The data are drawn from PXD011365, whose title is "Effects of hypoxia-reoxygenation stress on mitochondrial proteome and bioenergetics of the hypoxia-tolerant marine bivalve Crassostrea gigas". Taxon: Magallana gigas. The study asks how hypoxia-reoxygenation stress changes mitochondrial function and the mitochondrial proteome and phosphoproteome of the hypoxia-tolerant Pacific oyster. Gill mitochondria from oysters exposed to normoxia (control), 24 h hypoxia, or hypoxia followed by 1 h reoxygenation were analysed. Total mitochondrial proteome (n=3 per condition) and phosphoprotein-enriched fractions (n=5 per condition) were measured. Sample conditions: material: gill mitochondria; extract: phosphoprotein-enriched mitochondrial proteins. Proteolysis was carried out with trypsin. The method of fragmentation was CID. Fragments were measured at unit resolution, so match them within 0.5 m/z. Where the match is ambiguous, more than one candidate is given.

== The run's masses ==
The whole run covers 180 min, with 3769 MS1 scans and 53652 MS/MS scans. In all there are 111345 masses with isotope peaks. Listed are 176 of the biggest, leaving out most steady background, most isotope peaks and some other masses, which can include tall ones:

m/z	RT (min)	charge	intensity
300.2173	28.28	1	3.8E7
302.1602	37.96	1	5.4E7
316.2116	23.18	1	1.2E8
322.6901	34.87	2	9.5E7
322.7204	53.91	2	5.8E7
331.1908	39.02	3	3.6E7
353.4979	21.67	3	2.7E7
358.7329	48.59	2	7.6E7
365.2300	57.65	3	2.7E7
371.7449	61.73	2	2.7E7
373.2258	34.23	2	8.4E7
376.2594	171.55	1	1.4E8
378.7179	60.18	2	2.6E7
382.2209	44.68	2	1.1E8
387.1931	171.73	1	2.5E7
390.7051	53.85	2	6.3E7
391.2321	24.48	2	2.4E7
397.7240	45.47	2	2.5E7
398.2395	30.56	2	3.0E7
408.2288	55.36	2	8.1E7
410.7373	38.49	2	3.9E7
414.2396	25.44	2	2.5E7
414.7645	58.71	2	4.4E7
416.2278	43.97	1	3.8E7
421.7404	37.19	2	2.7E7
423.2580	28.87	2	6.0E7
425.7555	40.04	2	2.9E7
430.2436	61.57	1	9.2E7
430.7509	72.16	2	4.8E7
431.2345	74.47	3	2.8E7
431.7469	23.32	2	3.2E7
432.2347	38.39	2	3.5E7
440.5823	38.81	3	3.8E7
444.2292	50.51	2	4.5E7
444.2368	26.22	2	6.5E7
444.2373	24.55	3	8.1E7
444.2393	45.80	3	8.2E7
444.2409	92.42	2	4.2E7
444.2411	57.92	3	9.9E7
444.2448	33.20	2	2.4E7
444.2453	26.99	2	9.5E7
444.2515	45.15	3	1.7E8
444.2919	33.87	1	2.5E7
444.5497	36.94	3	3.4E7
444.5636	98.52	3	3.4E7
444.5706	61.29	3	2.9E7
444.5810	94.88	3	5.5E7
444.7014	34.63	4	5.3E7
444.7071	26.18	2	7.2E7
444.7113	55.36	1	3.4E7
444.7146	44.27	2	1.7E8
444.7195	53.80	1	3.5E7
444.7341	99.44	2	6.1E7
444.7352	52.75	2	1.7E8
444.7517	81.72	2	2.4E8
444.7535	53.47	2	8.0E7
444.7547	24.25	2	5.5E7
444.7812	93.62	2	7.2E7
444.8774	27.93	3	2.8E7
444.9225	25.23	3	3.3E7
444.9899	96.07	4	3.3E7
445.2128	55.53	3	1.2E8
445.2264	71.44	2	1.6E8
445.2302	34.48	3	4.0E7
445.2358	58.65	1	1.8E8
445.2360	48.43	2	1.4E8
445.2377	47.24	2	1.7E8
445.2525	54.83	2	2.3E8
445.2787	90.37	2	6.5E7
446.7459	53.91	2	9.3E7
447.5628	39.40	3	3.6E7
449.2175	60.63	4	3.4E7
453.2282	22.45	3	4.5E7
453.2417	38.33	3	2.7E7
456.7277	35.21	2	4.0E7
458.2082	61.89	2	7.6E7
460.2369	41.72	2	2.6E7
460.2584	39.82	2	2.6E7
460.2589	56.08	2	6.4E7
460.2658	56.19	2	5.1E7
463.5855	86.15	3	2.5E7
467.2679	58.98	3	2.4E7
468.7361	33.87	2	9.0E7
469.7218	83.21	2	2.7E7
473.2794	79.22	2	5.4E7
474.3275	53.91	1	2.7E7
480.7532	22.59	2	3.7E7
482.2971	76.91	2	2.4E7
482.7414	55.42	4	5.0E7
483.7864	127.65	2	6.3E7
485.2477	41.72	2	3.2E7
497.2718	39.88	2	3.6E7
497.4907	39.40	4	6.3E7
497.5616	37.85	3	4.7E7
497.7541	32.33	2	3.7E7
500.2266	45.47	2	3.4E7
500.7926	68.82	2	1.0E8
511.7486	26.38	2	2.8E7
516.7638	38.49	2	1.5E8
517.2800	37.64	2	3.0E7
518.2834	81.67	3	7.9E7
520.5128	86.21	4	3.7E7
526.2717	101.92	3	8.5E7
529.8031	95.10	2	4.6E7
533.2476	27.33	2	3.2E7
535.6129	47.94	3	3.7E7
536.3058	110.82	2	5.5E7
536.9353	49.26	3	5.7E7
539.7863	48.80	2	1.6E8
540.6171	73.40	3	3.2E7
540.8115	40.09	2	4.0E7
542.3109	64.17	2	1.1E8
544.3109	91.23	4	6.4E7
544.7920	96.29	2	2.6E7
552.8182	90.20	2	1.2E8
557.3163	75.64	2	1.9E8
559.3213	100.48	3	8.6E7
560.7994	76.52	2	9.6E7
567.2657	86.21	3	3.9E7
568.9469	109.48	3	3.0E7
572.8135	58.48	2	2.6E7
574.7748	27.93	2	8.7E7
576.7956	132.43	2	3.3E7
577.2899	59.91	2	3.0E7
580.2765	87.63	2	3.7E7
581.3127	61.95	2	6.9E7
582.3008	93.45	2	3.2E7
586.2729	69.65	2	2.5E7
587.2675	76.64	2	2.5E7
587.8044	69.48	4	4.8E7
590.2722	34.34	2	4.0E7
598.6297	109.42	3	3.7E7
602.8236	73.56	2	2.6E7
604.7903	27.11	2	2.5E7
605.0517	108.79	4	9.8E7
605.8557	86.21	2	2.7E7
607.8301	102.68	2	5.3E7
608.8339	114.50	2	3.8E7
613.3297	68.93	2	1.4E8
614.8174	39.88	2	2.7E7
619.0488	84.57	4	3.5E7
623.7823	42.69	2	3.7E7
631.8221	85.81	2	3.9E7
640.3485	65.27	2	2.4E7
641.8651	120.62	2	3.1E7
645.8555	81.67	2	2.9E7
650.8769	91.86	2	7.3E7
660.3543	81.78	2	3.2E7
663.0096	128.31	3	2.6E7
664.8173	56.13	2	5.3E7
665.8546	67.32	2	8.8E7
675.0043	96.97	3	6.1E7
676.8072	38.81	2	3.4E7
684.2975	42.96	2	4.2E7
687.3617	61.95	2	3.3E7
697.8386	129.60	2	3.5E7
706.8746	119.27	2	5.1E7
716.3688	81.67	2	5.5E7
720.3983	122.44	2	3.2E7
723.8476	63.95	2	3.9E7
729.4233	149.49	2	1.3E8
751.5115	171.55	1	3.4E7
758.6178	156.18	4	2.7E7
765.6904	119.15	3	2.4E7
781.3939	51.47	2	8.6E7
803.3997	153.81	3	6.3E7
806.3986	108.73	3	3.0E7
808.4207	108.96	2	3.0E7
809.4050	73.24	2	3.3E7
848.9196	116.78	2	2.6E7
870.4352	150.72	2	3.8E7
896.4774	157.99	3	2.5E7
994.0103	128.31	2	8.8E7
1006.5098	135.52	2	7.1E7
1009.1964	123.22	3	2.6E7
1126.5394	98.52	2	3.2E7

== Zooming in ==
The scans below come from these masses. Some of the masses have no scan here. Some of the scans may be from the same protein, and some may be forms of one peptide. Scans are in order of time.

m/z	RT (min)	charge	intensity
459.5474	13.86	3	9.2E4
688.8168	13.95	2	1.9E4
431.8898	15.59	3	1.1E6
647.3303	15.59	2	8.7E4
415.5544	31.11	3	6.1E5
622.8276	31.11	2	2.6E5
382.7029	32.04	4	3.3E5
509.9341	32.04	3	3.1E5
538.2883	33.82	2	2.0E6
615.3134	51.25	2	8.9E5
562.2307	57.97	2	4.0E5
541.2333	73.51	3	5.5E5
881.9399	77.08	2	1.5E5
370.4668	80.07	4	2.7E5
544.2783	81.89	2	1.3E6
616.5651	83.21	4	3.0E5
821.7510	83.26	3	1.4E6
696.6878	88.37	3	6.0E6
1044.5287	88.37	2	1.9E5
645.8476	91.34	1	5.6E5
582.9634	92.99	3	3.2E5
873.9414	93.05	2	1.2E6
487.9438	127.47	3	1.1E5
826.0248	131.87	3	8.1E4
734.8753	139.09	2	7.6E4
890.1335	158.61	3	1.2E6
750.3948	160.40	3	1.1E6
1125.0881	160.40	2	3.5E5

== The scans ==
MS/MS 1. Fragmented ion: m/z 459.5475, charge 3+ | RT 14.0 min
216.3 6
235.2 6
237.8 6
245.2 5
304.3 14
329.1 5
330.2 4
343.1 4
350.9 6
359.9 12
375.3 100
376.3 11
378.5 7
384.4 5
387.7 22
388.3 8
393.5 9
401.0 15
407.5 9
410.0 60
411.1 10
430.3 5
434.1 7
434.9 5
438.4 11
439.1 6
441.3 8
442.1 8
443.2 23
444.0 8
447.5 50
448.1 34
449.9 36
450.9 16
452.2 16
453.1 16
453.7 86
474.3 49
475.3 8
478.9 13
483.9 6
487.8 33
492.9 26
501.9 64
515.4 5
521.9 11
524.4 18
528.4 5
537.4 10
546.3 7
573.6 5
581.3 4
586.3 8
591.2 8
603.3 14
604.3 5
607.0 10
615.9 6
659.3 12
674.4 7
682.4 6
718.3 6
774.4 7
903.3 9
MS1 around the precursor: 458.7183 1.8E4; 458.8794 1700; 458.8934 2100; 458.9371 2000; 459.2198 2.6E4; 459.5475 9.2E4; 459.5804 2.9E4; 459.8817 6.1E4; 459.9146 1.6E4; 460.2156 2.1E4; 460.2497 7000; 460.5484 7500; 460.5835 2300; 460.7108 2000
First choice: SKEEGGADEVAER
Match confidence: 0.99
Source protein: Villin-1 (CGI_10025594, K1RGK4, Magallana gigas)
What each peak is: 304.3 = y2, 375.3 = y3, 603.3 = y5, 718.3 = y6, 359.9 = y6 2+, 581.3 = y11 2+, 216.3 = b2, 659.3 = b7, 774.4 = b8, 387.7 = b8 2+, 501.9 = b10 2+, 537.4 = b11 2+, 586.3 = y5-NH3, 492.9 = b10-H2O 2+, 443.2 = b9-H2O 2+ or y9-H2O 2+, 452.2 = y9 2+ or b9 2+, 474.3 = y4 or b4, 903.3 = b9 or y9, 453.7 = p-H2O 3+, 376.3 = y3 iso1, 604.3 = y5 iso1

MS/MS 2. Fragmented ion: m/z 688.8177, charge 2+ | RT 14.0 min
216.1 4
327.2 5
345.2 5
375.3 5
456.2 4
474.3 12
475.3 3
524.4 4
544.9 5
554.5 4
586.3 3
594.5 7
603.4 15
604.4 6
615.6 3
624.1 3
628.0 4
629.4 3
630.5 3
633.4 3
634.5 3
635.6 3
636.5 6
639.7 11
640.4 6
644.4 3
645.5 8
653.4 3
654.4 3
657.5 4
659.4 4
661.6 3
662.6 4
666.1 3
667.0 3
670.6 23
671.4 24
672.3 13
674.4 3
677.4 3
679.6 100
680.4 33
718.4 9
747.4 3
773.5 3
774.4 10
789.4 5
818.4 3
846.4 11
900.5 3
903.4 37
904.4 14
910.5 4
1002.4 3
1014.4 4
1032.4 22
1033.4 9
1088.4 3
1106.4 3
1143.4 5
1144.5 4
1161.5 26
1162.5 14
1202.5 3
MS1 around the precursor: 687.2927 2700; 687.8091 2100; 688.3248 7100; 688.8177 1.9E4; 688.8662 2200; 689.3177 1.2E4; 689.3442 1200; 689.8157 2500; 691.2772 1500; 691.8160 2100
Same neutral mass as scan 1, in a different charge state and at about the same time. Recurring here: that scan's b2, b7, b8, y3, y5 and y6.
First choice: SKEEGGADEVAER
Match confidence: 0.99
Source protein: Villin-1 (CGI_10025594, K1RGK4, Magallana gigas)
What each peak is: 375.3 = y3, 603.4 = y5, 718.4 = y6, 789.4 = y7, 846.4 = y8, 903.4 = y9, 1032.4 = y10, 1161.5 = y11, 645.5 = y12 2+, 216.1 = b2, 345.2 = b3, 659.4 = b7, 774.4 = b8, 1002.4 = b10, 1202.5 = b12, 586.3 = y5-NH3, 1014.4 = y10-H2O, 327.2 = b3-H2O, 474.3 = b4 or y4, 679.6 = p-H2O 2+, 604.4 = y5 iso1, 904.4 = y9 iso1, 1033.4 = y10 iso1, 1162.5 = y11 iso1

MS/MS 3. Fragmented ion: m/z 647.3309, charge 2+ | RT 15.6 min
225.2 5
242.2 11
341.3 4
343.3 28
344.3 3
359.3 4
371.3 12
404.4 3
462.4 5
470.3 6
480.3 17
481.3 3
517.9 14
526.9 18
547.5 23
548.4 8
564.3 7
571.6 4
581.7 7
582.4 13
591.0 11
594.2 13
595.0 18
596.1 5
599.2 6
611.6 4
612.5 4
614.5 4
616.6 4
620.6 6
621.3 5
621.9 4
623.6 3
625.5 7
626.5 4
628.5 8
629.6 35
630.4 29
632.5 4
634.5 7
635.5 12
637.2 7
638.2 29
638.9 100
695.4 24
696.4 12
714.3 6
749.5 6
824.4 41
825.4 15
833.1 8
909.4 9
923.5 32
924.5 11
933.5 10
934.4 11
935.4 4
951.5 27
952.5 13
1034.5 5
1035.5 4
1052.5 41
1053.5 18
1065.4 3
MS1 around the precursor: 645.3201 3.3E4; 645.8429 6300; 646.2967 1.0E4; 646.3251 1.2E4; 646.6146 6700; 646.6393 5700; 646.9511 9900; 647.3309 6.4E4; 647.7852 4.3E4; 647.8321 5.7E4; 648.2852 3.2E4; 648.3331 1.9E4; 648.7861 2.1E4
First choice: LQEVETNHPAR
Match confidence: 0.99
Source protein: Villin-1 (CGI_10025594, K1RGK4, Magallana gigas)
What each peak is: 480.3 = y4, 695.4 = y6, 824.4 = y7, 923.5 = y8, 1052.5 = y9, 526.9 = y9 2+, 591.0 = y10 2+, 242.2 = b2, 371.3 = b3, 470.3 = b4, 599.2 = b5, 951.5 = b8, 1034.5 = y9-H2O, 517.9 = y9-H2O 2+, 225.2 = b2-NH3, 933.5 = b8-H2O, 934.4 = b8-NH3, 343.3 = y3 or a3, 638.2 = p-H2O 2+, 481.3 = y4 iso1, 696.4 = y6 iso1, 825.4 = y7 iso1, 924.5 = y8 iso1, 935.4 = b8-NH3 iso1, 952.5 = b8 iso1, 1053.5 = y9 iso1

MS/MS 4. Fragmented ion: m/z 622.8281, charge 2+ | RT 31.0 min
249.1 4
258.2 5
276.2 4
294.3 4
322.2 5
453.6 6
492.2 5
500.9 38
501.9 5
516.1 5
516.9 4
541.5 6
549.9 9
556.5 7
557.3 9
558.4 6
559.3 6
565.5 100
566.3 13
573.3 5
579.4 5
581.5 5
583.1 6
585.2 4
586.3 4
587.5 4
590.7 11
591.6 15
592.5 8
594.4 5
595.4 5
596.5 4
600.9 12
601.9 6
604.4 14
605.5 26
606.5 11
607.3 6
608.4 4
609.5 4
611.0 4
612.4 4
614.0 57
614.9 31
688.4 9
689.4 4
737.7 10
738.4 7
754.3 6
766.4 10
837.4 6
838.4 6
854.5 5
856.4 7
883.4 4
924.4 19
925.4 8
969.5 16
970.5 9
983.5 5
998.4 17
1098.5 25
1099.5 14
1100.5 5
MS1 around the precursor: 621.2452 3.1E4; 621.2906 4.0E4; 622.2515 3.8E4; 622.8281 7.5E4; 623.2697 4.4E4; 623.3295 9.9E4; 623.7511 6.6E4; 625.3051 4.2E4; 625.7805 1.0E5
First choice: DEGVRPTTLEK
Match confidence: 0.99
Source protein: 3-ketoacyl-CoA thiolase B, peroxisomal (A0A8W8MCJ4, Magallana gigas)
What each peak is: 276.2 = y2, 688.4 = y6, 500.9 = y9 2+, 565.5 = y10 2+, 557.3 = b5, 856.4 = b8, 969.5 = b9, 1098.5 = b10, 549.9 = b10 2+, 258.2 = y2-H2O, 573.3 = y5-H2O, 983.5 = y9-NH3, 738.4 = b7-NH3, 838.4 = b8-H2O, 614.0 = p-H2O 2+, 689.4 = y6 iso1, 970.5 = b9 iso1, 1099.5 = b10 iso1

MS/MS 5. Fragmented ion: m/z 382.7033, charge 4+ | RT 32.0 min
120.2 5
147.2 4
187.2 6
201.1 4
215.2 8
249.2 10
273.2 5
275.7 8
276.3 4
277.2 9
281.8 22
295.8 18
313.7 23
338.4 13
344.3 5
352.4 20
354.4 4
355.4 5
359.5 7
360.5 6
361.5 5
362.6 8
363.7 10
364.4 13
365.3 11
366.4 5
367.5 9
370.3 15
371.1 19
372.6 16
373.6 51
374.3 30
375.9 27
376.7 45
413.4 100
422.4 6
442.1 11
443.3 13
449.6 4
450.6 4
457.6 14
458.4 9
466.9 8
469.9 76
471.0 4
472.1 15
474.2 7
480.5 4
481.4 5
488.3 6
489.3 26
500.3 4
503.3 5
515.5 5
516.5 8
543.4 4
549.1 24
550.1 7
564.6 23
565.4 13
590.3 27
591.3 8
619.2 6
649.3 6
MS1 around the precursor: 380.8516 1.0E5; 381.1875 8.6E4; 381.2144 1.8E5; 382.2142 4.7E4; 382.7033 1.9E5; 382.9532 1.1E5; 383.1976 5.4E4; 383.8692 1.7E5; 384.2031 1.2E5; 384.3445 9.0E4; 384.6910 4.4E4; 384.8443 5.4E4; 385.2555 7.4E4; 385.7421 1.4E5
First choice: NKEAFIVNDVHNK
Match confidence: 0.99
Source protein: NADAR domain-containing protein (A0A8W8JEP3, Magallana gigas)
What each peak is: 147.2 = y1, 249.2 = y4 2+, 363.7 = y6 2+, 413.4 = y7 2+, 469.9 = y8 2+, 313.7 = y8 3+, 543.4 = y9 2+, 472.1 = y12 3+, 443.3 = b4, 590.3 = b5, 295.8 = b5 2+, 352.4 = b6 2+, 516.5 = b9 2+, 344.3 = a3, 120.2 = imm. F, 591.3 = b5 iso1

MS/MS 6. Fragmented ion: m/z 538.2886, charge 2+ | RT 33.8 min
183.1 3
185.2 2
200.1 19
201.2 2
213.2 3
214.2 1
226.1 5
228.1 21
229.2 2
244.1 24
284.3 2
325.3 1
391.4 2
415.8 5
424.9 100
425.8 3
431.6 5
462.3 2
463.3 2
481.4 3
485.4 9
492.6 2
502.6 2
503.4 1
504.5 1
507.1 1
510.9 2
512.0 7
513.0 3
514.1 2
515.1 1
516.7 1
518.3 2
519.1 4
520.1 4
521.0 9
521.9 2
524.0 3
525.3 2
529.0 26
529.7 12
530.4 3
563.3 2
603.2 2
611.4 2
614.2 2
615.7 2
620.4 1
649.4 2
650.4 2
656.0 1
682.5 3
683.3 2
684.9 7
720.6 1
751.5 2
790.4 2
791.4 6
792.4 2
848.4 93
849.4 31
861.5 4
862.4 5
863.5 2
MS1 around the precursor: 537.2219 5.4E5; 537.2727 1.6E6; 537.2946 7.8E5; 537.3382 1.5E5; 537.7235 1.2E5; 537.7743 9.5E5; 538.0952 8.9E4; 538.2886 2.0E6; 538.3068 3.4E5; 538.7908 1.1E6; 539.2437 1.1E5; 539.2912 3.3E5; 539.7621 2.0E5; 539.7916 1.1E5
First choice: NLPTSTSVTR
Match confidence: 0.98
Source protein: Villin-1 (CGI_10025594, K1RGK4, Magallana gigas)
What each peak is: 848.4 = y8, 424.9 = y8 2+, 481.4 = y9 2+, 228.1 = b2, 200.1 = a2, 485.4 = a5, 529.0 = p-H2O 2+, 849.4 = y8 iso1

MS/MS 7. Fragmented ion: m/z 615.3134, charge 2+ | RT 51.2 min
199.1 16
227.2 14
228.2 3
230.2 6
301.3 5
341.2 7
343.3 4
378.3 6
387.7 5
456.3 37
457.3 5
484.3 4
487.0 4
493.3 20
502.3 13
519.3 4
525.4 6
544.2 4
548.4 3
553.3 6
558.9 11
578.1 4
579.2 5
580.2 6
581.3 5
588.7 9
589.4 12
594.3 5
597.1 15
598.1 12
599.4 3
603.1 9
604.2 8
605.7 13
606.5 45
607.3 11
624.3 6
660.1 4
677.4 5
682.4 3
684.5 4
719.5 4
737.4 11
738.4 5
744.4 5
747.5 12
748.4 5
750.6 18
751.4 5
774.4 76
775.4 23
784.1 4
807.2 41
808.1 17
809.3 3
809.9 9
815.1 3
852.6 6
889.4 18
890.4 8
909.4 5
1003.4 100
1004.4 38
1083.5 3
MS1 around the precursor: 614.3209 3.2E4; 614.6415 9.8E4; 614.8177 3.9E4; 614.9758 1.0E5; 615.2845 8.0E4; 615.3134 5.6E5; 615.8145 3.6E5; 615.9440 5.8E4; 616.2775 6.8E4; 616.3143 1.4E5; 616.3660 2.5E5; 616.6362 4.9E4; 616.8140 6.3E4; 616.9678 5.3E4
First choice: IINDPALDC(cam)AK
Match confidence: 0.99
Source protein: NADAR domain-containing protein (A0A8W8JEP3, Magallana gigas)
What each peak is: 378.3 = y3, 493.3 = y4, 677.4 = y6, 774.4 = y7, 387.7 = y7 2+, 889.4 = y8, 1003.4 = y9, 502.3 = y9 2+, 558.9 = y10 2+, 227.2 = b2, 341.2 = b3, 456.3 = b4, 553.3 = b5, 624.3 = b6, 737.4 = b7, 852.6 = b8, 1083.5 = b10, 589.4 = y5-NH3, 719.5 = b7-H2O, 199.1 = a2, 525.4 = a5, 606.5 = p-H2O 2+, 457.3 = b4 iso1, 738.4 = b7 iso1, 775.4 = y7 iso1, 890.4 = y8 iso1, 1004.4 = y9 iso1

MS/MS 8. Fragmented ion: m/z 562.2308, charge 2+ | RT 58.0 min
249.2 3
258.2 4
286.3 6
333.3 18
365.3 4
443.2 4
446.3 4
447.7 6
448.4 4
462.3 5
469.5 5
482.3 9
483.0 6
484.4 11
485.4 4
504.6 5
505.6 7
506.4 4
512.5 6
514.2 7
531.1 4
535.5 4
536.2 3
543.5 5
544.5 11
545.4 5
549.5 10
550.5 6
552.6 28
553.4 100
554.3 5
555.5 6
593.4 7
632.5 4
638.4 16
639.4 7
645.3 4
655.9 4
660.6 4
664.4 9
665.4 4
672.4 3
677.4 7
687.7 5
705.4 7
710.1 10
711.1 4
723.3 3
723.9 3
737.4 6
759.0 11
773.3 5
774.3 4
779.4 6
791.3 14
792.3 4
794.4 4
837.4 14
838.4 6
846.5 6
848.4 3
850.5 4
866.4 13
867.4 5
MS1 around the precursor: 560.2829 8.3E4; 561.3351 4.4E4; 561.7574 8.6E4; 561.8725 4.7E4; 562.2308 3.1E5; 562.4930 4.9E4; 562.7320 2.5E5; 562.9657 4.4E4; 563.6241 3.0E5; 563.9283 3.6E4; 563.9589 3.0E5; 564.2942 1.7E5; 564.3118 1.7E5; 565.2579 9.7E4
First choice: C(cam)PSDAMEWK
Match confidence: 0.99
Source protein: NADAR domain-containing protein (A0A8W8JEP3, Magallana gigas)
What each peak is: 333.3 = y2, 462.3 = y3, 593.4 = y4, 664.4 = y5, 779.4 = y6, 866.4 = y7, 482.3 = y8 2+, 258.2 = b2, 791.3 = b7, 848.4 = y7-H2O, 773.3 = b7-H2O, 553.4 = p-H2O 2+, 665.4 = y5 iso1, 792.3 = b7 iso1, 867.4 = y7 iso1

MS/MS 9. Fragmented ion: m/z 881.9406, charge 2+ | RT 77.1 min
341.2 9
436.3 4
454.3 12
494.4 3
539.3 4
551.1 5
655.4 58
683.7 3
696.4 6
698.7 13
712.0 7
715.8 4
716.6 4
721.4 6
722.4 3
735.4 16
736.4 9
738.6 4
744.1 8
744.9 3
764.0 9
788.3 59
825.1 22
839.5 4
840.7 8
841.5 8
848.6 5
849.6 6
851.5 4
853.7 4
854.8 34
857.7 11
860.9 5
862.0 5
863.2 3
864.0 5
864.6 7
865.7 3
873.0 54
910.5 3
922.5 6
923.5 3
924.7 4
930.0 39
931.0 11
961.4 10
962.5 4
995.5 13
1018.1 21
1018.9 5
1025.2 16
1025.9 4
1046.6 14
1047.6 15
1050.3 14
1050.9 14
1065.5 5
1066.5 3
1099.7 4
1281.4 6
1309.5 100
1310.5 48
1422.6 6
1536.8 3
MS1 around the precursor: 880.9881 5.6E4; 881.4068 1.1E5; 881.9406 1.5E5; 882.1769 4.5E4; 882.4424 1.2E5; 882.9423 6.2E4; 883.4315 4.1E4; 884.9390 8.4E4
First choice: QVLIPM(ox)GMTSENVAEK
Match confidence: 0.50
Other contenders: QVLIPMGM(ox)TSENVAEK (0.40)
Positional isomers that this scan does not fully resolve.
Source protein: 3-ketoacyl-CoA thiolase B, peroxisomal (A0A8W8MCJ4, Magallana gigas)
What each peak is for the leading candidate: 1065.5 = y10, 1309.5 = y12, 655.4 = y12 2+, 1422.6 = y13, 712.0 = y13 2+, 341.2 = b3, 454.3 = b4, 698.7 = b6, 1047.6 = y10-H2O, 436.3 = b4-H2O, 1046.6 = a10, 873.0 = p-H2O 2+, 1066.5 = y10 iso1, 1310.5 = y12 iso1

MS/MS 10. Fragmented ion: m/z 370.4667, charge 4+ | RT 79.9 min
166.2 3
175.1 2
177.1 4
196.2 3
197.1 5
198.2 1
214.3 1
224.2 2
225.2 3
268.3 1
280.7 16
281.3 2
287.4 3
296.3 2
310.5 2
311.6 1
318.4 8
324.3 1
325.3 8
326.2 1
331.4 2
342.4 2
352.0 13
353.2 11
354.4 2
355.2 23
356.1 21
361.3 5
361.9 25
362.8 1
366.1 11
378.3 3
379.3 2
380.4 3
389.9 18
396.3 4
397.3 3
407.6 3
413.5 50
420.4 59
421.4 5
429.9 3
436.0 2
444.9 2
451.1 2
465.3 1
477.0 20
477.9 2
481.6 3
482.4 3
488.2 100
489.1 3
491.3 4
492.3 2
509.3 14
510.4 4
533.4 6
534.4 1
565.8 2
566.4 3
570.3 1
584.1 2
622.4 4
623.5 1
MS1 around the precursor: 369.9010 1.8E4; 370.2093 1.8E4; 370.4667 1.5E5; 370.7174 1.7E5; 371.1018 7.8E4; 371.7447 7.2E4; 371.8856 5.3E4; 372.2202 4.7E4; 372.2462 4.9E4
First choice: QIATLLHELERR
Match confidence: 0.99
Source protein: 3-ketoacyl-CoA thiolase B, peroxisomal (A0A8W8MCJ4, Magallana gigas)
What each peak is: 175.1 = y1, 352.0 = y5 2+, 420.4 = y6 2+, 280.7 = y6 3+, 477.0 = y7 2+, 533.4 = y8 2+, 413.5 = y10 3+, 225.2 = b2-NH3, 509.3 = b5-H2O, 366.1 = p-H2O 4+

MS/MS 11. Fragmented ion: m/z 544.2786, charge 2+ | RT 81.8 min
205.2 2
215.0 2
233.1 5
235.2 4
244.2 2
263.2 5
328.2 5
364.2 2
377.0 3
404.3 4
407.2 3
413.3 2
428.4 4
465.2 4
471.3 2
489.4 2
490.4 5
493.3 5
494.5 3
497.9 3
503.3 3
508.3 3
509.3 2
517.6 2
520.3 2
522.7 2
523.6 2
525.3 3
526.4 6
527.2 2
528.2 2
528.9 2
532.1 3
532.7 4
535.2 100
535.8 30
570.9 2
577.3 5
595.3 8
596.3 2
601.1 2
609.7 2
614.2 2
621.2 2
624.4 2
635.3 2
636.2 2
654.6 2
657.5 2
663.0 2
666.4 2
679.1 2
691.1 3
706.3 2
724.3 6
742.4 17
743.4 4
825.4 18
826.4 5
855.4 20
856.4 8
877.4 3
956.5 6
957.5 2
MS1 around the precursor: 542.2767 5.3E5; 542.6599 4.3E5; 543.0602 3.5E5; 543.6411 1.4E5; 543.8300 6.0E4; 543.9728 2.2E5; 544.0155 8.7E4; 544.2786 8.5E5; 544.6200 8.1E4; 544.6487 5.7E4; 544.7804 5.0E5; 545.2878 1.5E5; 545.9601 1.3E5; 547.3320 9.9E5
First choice: MTLFSTYPK
Match confidence: 0.99
Source protein: NADAR domain-containing protein (A0A8W8JEP3, Magallana gigas)
What each peak is: 244.2 = y2, 407.2 = y3, 508.3 = y4, 595.3 = y5, 742.4 = y6, 855.4 = y7, 956.5 = y8, 233.1 = b2, 493.3 = b4, 577.3 = y5-H2O, 724.3 = y6-H2O, 328.2 = b3-H2O, 205.2 = a2, 535.2 = p-H2O 2+, 596.3 = y5 iso1, 743.4 = y6 iso1, 856.4 = y7 iso1, 957.5 = y8 iso1

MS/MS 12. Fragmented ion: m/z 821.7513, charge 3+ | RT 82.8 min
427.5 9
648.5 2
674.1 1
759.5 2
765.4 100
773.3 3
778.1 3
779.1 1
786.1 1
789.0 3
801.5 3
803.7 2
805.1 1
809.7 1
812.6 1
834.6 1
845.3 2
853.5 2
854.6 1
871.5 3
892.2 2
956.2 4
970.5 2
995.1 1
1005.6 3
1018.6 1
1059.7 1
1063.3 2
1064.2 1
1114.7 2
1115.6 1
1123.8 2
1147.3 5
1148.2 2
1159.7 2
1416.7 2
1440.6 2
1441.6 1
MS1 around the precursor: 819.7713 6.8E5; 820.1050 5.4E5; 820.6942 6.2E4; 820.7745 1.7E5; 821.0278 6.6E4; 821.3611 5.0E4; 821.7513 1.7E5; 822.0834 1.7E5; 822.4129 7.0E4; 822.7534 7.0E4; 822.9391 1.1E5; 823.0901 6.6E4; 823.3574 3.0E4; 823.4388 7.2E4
First choice: VAPADVQDIC(cam)VGNVGDPRPAVSAR
Match confidence: 0.90
Source protein: 3-ketoacyl-CoA thiolase B, peroxisomal (A0A8W8MCJ4, Magallana gigas)
What each peak is: 427.5 = y8 2+, 778.1 = y15 2+, 892.2 = y17 2+, 956.2 = y18 2+, 1005.6 = y19 2+, 1063.3 = y20 2+, 1147.3 = y22 2+, 765.4 = y22 3+, 789.0 = y23 3+

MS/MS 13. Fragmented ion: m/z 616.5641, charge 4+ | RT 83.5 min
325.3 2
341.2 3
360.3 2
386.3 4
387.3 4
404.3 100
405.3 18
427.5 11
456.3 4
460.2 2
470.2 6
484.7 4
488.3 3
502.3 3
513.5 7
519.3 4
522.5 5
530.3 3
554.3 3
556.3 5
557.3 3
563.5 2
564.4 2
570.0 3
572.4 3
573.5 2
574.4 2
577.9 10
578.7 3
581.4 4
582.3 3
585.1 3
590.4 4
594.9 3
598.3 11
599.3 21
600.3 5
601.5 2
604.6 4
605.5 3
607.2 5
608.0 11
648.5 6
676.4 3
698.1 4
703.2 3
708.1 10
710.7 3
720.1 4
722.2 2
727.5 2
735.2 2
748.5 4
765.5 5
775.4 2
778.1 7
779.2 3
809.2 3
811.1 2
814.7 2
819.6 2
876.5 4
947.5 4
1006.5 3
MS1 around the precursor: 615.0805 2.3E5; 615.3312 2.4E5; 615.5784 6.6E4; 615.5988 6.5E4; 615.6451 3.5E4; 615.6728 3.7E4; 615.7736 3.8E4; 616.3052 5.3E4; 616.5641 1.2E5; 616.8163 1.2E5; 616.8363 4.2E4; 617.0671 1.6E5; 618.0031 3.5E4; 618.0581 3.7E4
First choice: VAPADVQDIC(cam)VGNVGDPRPAVSAR
Match confidence: 0.90
Source protein: 3-ketoacyl-CoA thiolase B, peroxisomal (A0A8W8MCJ4, Magallana gigas)
What each peak is: 427.5 = y8 2+

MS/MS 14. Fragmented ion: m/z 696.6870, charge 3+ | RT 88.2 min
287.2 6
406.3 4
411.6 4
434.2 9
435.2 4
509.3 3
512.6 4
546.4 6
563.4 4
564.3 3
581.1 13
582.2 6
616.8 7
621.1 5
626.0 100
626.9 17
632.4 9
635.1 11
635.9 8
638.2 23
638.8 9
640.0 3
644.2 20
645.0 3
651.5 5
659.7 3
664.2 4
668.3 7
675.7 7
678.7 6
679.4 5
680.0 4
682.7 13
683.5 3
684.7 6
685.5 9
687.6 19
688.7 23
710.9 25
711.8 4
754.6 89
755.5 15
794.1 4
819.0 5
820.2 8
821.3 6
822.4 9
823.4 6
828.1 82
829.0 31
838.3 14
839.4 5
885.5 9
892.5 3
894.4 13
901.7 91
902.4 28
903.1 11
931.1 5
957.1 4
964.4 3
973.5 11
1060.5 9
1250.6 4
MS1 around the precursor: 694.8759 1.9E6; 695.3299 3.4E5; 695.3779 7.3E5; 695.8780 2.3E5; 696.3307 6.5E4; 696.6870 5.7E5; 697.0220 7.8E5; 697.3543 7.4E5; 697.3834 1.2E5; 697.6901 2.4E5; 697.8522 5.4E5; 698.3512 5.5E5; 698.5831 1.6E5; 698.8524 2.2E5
First choice: TGQFFSGIPETTPIHSVNR
Match confidence: 0.99
Source protein: 3-ketoacyl-CoA thiolase B, peroxisomal (A0A8W8MCJ4, Magallana gigas)
What each peak is: 822.4 = y7, 512.6 = y9 2+, 1250.6 = y11, 626.0 = y11 2+, 710.9 = y13 2+, 754.6 = y14 2+, 828.1 = y15 2+, 901.7 = y16 2+, 644.2 = y17 3+, 287.2 = b3, 434.2 = b4, 581.1 = b5, 668.3 = b6, 838.3 = b8, 820.2 = b8-H2O, 682.7 = y12 2+ or b13 2+, 582.2 = b5 iso1, 823.4 = y7 iso1, 839.4 = b8 iso1

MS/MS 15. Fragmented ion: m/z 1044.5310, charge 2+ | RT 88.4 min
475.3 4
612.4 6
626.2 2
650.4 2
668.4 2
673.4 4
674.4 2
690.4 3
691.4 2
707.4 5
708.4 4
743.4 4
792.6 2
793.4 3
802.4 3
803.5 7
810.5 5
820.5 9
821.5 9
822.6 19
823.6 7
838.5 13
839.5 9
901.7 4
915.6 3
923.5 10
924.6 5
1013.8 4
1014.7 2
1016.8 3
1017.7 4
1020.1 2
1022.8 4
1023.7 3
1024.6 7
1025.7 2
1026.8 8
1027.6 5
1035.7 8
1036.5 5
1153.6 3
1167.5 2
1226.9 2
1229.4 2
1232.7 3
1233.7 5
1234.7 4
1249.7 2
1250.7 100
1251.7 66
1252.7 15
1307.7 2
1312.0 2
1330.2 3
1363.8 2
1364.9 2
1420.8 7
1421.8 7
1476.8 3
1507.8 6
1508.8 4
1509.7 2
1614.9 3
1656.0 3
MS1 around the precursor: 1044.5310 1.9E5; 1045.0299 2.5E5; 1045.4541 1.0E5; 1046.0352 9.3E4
The same neutral mass as scan 14, in a different charge state and at about the same time. The peaks in common include scan 14's b6, b8, y7, y11 and y16 2+.
First choice: TGQFFSGIPETTPIHSVNR
Match confidence: 0.99
Source protein: 3-ketoacyl-CoA thiolase B, peroxisomal (A0A8W8MCJ4, Magallana gigas)
What each peak is: 475.3 = y4, 612.4 = y5, 822.6 = y7, 923.5 = y8, 1024.6 = y9, 1250.7 = y11, 1420.8 = y13, 1507.8 = y14, 901.7 = y16 2+, 668.4 = b6, 838.5 = b8, 1476.8 = b14, 1232.7 = y11-H2O, 1233.7 = y11-NH3, 650.4 = b6-H2O, 820.5 = b8-H2O, 1249.7 = b12-NH3, 810.5 = a8, 1035.7 = p-H2O 2+, 823.6 = y7 iso1, 839.5 = b8 iso1, 924.6 = y8 iso1, 1025.7 = y9 iso1, 1234.7 = y11-NH3 iso1, 1251.7 = y11 iso1, 1421.8 = y13 iso1, 1508.8 = y14 iso1

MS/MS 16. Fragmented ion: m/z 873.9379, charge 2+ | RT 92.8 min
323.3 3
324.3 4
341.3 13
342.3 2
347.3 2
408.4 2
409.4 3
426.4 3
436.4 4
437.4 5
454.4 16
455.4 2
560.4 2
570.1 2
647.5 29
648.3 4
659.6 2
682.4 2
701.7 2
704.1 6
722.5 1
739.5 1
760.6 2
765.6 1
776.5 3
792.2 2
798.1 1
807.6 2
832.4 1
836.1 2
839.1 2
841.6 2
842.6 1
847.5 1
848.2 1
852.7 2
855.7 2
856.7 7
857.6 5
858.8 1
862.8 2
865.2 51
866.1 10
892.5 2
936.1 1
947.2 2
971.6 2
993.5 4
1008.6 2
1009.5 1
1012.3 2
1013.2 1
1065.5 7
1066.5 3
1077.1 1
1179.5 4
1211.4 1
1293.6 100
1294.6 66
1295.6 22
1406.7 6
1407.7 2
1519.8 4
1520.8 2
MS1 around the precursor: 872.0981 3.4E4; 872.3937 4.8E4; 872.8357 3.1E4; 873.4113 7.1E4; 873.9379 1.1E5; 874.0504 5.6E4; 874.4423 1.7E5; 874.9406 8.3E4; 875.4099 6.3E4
First choice: QVLIPMGMTSENVAEK
Match confidence: 0.99
Source protein: 3-ketoacyl-CoA thiolase B, peroxisomal (A0A8W8MCJ4, Magallana gigas)
What each peak is: 560.4 = y5, 776.5 = y7, 1008.6 = y9, 1065.5 = y10, 1293.6 = y12, 647.5 = y12 2+, 1406.7 = y13, 704.1 = y13 2+, 1519.8 = y14, 341.3 = b3, 454.4 = b4, 682.4 = b6, 971.6 = b9, 1179.5 = y11-NH3, 323.3 = b3-H2O, 324.3 = b3-NH3, 436.4 = b4-H2O, 437.4 = b4-NH3, 426.4 = a4, 865.2 = p-H2O 2+, 455.4 = b4 iso1, 1009.5 = y9 iso1, 1066.5 = y10 iso1, 1294.6 = y12 iso1, 1407.7 = y13 iso1, 1520.8 = y14 iso1

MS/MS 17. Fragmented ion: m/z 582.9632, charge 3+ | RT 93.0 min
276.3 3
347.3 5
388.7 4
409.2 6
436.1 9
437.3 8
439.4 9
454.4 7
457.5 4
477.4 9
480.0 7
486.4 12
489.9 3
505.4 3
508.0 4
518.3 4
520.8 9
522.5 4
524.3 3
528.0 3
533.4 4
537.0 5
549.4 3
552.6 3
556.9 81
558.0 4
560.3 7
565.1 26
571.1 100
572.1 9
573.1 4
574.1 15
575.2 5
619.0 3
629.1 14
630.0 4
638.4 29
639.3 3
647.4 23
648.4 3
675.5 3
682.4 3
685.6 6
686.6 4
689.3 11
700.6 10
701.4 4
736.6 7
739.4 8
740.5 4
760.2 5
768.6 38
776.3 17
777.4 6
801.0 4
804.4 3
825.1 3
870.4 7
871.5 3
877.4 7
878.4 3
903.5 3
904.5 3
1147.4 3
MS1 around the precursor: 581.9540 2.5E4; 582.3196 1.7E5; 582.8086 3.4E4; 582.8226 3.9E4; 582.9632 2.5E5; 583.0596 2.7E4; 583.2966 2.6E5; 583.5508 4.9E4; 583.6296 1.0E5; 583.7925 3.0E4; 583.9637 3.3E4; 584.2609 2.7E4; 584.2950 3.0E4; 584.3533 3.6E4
Same neutral mass as scan 16, at another charge and at about the same time. The peaks in common include scan 16's b4, b6, y5, y7 and y12 2+.
First choice: QVLIPMGMTSENVAEK
Match confidence: 0.99
Source protein: 3-ketoacyl-CoA thiolase B, peroxisomal (A0A8W8MCJ4, Magallana gigas)
What each peak is: 347.3 = y3, 560.3 = y5, 689.3 = y6, 776.3 = y7, 388.7 = y7 2+, 877.4 = y8, 439.4 = y8 2+, 647.4 = y12 2+, 454.4 = b4, 682.4 = b6, 739.4 = b7, 870.4 = b8, 486.4 = b9 2+, 700.6 = b13 2+, 638.4 = y12-H2O 2+, 477.4 = b9-H2O 2+, 520.8 = b10-H2O 2+, 436.1 = b8 2+ or b4-H2O, 740.5 = b7 iso1, 777.4 = y7 iso1, 871.5 = b8 iso1, 878.4 = y8 iso1

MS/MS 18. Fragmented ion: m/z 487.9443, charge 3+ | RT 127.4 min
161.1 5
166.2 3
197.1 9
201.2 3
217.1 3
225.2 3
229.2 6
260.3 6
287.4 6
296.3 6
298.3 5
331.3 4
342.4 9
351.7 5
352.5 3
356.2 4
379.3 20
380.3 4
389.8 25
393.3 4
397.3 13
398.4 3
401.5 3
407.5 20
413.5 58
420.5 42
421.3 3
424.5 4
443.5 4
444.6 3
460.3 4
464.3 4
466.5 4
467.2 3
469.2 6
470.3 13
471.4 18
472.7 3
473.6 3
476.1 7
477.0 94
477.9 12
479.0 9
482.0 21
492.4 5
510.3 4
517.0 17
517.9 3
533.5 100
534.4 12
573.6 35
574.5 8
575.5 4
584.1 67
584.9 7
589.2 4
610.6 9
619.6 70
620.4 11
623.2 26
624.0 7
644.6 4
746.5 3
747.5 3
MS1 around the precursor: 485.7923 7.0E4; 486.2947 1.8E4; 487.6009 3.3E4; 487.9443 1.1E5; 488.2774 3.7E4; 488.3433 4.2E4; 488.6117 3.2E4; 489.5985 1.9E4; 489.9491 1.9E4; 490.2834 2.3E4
Compared with scan 10, the neutral mass is about 17.03 Da lighter. The peaks in common include that scan's y6 2+, y7 2+, y8 2+ and y10 3+.
First choice: (pyro)-QIATLLHELERR
Match confidence: 0.99
Source protein: 3-ketoacyl-CoA thiolase B, peroxisomal (A0A8W8MCJ4, Magallana gigas)
What each peak is: 331.3 = y2, 460.3 = y3, 573.6 = y4, 420.5 = y6 2+, 477.0 = y7 2+, 533.5 = y8 2+, 584.1 = y9 2+, 389.8 = y9 3+, 619.6 = y10 2+, 413.5 = y10 3+, 225.2 = b2, 296.3 = b3, 397.3 = b4, 510.3 = b5, 610.6 = y10-H2O 2+, 379.3 = b4-H2O, 492.4 = b5-H2O, 197.1 = a2, 482.0 = p-H2O 3+, 398.4 = b4 iso1, 574.5 = y4 iso1

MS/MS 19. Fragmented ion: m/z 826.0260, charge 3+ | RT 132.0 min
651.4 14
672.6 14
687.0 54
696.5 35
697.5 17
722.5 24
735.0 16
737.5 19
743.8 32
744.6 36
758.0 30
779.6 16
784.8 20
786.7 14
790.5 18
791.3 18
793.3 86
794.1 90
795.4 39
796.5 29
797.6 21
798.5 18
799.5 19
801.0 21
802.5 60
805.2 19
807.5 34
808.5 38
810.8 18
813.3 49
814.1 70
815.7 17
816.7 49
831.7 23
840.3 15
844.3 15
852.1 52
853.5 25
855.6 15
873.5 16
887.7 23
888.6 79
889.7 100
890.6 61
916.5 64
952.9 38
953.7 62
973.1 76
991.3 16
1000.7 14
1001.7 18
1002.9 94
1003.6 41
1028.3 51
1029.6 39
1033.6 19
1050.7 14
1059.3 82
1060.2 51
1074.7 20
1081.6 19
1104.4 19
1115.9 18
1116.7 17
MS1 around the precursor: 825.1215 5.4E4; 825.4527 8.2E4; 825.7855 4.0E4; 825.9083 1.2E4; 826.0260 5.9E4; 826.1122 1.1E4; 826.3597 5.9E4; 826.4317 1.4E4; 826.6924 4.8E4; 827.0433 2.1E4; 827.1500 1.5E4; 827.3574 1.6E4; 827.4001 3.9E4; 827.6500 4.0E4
First choice: DATMLLEVC(cam)APMHYMSGYC(cam)AR
Match confidence: 0.99
Source protein: NADAR domain-containing protein (A0A8W8JEP3, Magallana gigas)
What each peak is: 844.3 = y7, 722.5 = y12 2+, 802.5 = y13 2+, 852.1 = y14 2+, 916.5 = y15 2+, 973.1 = y16 2+, 1029.6 = y17 2+, 1033.6 = b9, 1104.4 = b10, 687.0 = y11 2+ or y17 3+, 873.5 = b8 or b15-H2O 2+

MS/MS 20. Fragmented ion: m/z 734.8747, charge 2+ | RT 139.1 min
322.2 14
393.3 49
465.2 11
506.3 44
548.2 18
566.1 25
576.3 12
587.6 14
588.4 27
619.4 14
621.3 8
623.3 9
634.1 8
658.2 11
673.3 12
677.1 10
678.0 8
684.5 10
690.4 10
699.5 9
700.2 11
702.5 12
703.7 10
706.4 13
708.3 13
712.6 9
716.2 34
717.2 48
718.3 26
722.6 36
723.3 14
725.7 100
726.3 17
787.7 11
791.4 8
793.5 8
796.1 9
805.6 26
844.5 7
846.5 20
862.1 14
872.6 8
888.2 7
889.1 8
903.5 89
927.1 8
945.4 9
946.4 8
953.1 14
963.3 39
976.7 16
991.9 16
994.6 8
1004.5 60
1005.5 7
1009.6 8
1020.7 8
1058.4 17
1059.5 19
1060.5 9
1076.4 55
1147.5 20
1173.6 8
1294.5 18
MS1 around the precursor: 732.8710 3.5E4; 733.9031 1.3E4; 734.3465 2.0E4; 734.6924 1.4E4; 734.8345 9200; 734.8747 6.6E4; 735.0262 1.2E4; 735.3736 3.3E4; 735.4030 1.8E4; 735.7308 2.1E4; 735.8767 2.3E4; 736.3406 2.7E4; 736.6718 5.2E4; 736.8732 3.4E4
First choice: DSDFTGINIIAFR
Match confidence: 0.99
Source protein: Nodal modulator 3 (CGI_10024118, K1Q4H2, Magallana gigas)
What each peak is: 322.2 = y2, 393.3 = y3, 506.3 = y4, 619.4 = y5, 846.5 = y7, 903.5 = y8, 1004.5 = y9, 576.3 = y10 2+, 634.1 = y11 2+, 465.2 = b4, 566.1 = b5, 963.3 = b9, 1076.4 = b10, 1147.5 = b11, 1294.5 = b12, 548.2 = b5-H2O, 945.4 = b9-H2O, 1058.4 = b10-H2O, 1059.5 = b10-NH3, 725.7 = p-H2O 2+, 1005.5 = y9 iso1, 1060.5 = b10-NH3 iso1

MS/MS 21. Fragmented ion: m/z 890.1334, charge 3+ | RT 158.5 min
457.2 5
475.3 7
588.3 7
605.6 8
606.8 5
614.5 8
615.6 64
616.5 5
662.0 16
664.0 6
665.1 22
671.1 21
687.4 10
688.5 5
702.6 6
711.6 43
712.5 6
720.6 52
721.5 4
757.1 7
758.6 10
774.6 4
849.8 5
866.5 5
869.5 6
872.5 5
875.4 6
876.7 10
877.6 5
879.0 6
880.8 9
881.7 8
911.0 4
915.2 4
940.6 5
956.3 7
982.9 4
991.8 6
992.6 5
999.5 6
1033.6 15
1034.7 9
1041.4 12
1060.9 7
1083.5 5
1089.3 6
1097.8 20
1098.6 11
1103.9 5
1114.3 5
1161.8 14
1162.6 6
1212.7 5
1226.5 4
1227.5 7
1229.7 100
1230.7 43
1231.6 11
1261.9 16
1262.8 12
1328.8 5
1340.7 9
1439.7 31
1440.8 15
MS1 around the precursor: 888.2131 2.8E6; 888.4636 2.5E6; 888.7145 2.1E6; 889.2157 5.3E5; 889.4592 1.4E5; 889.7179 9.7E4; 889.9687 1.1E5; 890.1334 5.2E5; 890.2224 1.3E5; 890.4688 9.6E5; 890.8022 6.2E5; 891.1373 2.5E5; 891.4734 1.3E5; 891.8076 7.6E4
First choice: GSFKDTFTDDLLVPVFQAVLQEAK
Match confidence: 0.99
Source protein: 3-ketoacyl-CoA thiolase B, peroxisomal (A0A8W8MCJ4, Magallana gigas)
What each peak is: 475.3 = y4, 588.3 = y5, 687.4 = y6, 758.6 = y7, 1033.6 = y9, 1229.7 = y11, 615.6 = y11 2+, 1328.8 = y12, 665.1 = y12 2+, 999.5 = b9, 1227.5 = b11, 614.5 = b11 2+, 1340.7 = b12, 671.1 = b12 2+, 1439.7 = b13, 720.6 = b13 2+, 1041.4 = b19 2+, 1097.8 = b20 2+, 1161.8 = b21 2+, 1261.9 = b23 2+, 457.2 = y4-H2O, 869.5 = y8-NH3, 1212.7 = y11-NH3, 662.0 = b12-H2O 2+, 711.6 = b13-H2O 2+, 688.5 = y6 iso1, 1034.7 = y9 iso1, 1230.7 = y11 iso1, 1440.8 = b13 iso1

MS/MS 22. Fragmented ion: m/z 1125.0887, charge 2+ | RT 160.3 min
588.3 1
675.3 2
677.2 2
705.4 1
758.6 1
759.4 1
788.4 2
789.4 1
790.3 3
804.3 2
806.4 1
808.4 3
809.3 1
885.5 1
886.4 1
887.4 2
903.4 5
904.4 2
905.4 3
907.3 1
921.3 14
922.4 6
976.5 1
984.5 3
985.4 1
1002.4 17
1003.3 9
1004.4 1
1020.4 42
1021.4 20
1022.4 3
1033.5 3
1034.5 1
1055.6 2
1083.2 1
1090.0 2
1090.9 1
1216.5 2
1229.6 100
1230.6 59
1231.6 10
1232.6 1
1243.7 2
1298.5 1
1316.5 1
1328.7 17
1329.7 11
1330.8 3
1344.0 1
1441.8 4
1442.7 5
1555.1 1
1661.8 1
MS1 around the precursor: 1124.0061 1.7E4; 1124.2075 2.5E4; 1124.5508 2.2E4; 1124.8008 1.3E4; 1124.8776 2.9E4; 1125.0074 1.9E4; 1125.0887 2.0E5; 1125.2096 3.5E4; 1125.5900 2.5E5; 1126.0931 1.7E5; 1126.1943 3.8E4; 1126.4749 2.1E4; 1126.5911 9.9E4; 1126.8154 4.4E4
Relative to scan 21, the neutral mass is about 419.22 Da lighter. The peaks in common include scan 21's y9, y11 and y12. Shifted by that mass: that scan's b11 to 808.4 (b7 here), b12 to 921.3 (b8 here), b13 to 1020.4 (b9 here).
First choice: DTFTDDLLVPVFQAVLQEAK
Match confidence: 0.90
Source protein: 3-ketoacyl-CoA thiolase B, peroxisomal (A0A8W8MCJ4, Magallana gigas)
What each peak is: 886.4 = y8, 1033.5 = y9, 1229.6 = y11, 1328.7 = y12, 1441.8 = y13, 808.4 = b7, 921.3 = b8, 1020.4 = b9, 1216.5 = b11, 1661.8 = b15, 790.3 = b7-H2O, 903.4 = b8-H2O, 1002.4 = b9-H2O, 809.3 = b7 iso1, 904.4 = b8-H2O iso1, 922.4 = b8 iso1, 1003.3 = b9-H2O iso1, 1021.4 = b9 iso1, 1034.5 = y9 iso1, 1230.6 = y11 iso1, 1329.7 = y12 iso1

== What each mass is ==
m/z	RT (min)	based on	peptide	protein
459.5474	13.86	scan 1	SKEEGGADEVAER	Villin-1 (K1RGK4)
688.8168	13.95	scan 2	SKEEGGADEVAER	Villin-1 (K1RGK4)
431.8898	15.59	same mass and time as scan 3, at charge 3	LQEVETNHPAR	Villin-1 (K1RGK4)
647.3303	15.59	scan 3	LQEVETNHPAR	Villin-1 (K1RGK4)
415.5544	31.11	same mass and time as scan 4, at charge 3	DEGVRPTTLEK	3-ketoacyl-CoA thiolase B, peroxisomal (A0A8W8MCJ4)
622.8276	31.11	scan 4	DEGVRPTTLEK	3-ketoacyl-CoA thiolase B, peroxisomal (A0A8W8MCJ4)
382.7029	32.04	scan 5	NKEAFIVNDVHNK	NADAR domain-containing protein (A0A8W8JEP3)
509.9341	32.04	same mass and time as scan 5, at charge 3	NKEAFIVNDVHNK	NADAR domain-containing protein (A0A8W8JEP3)
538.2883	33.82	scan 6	NLPTSTSVTR	Villin-1 (K1RGK4)
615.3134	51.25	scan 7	IINDPALDC(cam)AK	NADAR domain-containing protein (A0A8W8JEP3)
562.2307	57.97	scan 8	C(cam)PSDAMEWK	NADAR domain-containing protein (A0A8W8JEP3)
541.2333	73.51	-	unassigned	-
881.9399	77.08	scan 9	QVLIPM(ox)GMTSENVAEK (site uncertain)	3-ketoacyl-CoA thiolase B, peroxisomal (A0A8W8MCJ4)
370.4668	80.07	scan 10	QIATLLHELERR	3-ketoacyl-CoA thiolase B, peroxisomal (A0A8W8MCJ4)
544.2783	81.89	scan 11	MTLFSTYPK	NADAR domain-containing protein (A0A8W8JEP3)
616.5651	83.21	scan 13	VAPADVQDIC(cam)VGNVGDPRPAVSAR	3-ketoacyl-CoA thiolase B, peroxisomal (A0A8W8MCJ4)
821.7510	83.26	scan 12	VAPADVQDIC(cam)VGNVGDPRPAVSAR	3-ketoacyl-CoA thiolase B, peroxisomal (A0A8W8MCJ4)
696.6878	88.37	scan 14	TGQFFSGIPETTPIHSVNR	3-ketoacyl-CoA thiolase B, peroxisomal (A0A8W8MCJ4)
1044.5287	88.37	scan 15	TGQFFSGIPETTPIHSVNR	3-ketoacyl-CoA thiolase B, peroxisomal (A0A8W8MCJ4)
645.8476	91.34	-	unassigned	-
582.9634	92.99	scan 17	QVLIPMGMTSENVAEK	3-ketoacyl-CoA thiolase B, peroxisomal (A0A8W8MCJ4)
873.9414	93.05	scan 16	QVLIPMGMTSENVAEK	3-ketoacyl-CoA thiolase B, peroxisomal (A0A8W8MCJ4)
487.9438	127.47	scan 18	(pyro)-QIATLLHELERR	3-ketoacyl-CoA thiolase B, peroxisomal (A0A8W8MCJ4)
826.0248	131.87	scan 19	DATMLLEVC(cam)APMHYMSGYC(cam)AR	NADAR domain-containing protein (A0A8W8JEP3)
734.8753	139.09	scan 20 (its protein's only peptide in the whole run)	DSDFTGINIIAFR	Nodal modulator 3 (K1Q4H2) (rests on one peptide)
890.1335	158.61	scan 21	GSFKDTFTDDLLVPVFQAVLQEAK	3-ketoacyl-CoA thiolase B, peroxisomal (A0A8W8MCJ4)
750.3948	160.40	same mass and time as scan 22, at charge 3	DTFTDDLLVPVFQAVLQEAK	3-ketoacyl-CoA thiolase B, peroxisomal (A0A8W8MCJ4)
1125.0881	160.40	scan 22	DTFTDDLLVPVFQAVLQEAK	3-ketoacyl-CoA thiolase B, peroxisomal (A0A8W8MCJ4)

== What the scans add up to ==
- Scans 1, 2, 3 and 6: 3 peptides of Villin-1 (CGI_10025594, K1RGK4, Magallana gigas). These scans cover residues 237-249, 325-334 and 611-621 of its 819 residues.
- Scans 4, 9, 10, 12, 13, 14, 15, 16, 17, 18, 21 and 22: 7 peptides of 3-ketoacyl-CoA thiolase B, peroxisomal (A0A8W8MCJ4, Magallana gigas). These scans cover residues 56-122, 178-193, 247-257 and 387-398 of its 426 residues.
- Scans 5, 7, 8, 11 and 19: 5 peptides of NADAR domain-containing protein (A0A8W8JEP3, Magallana gigas). These scans cover residues 54-62, 94-114, 122-132, 300-312 and 440-448 of its 498 residues.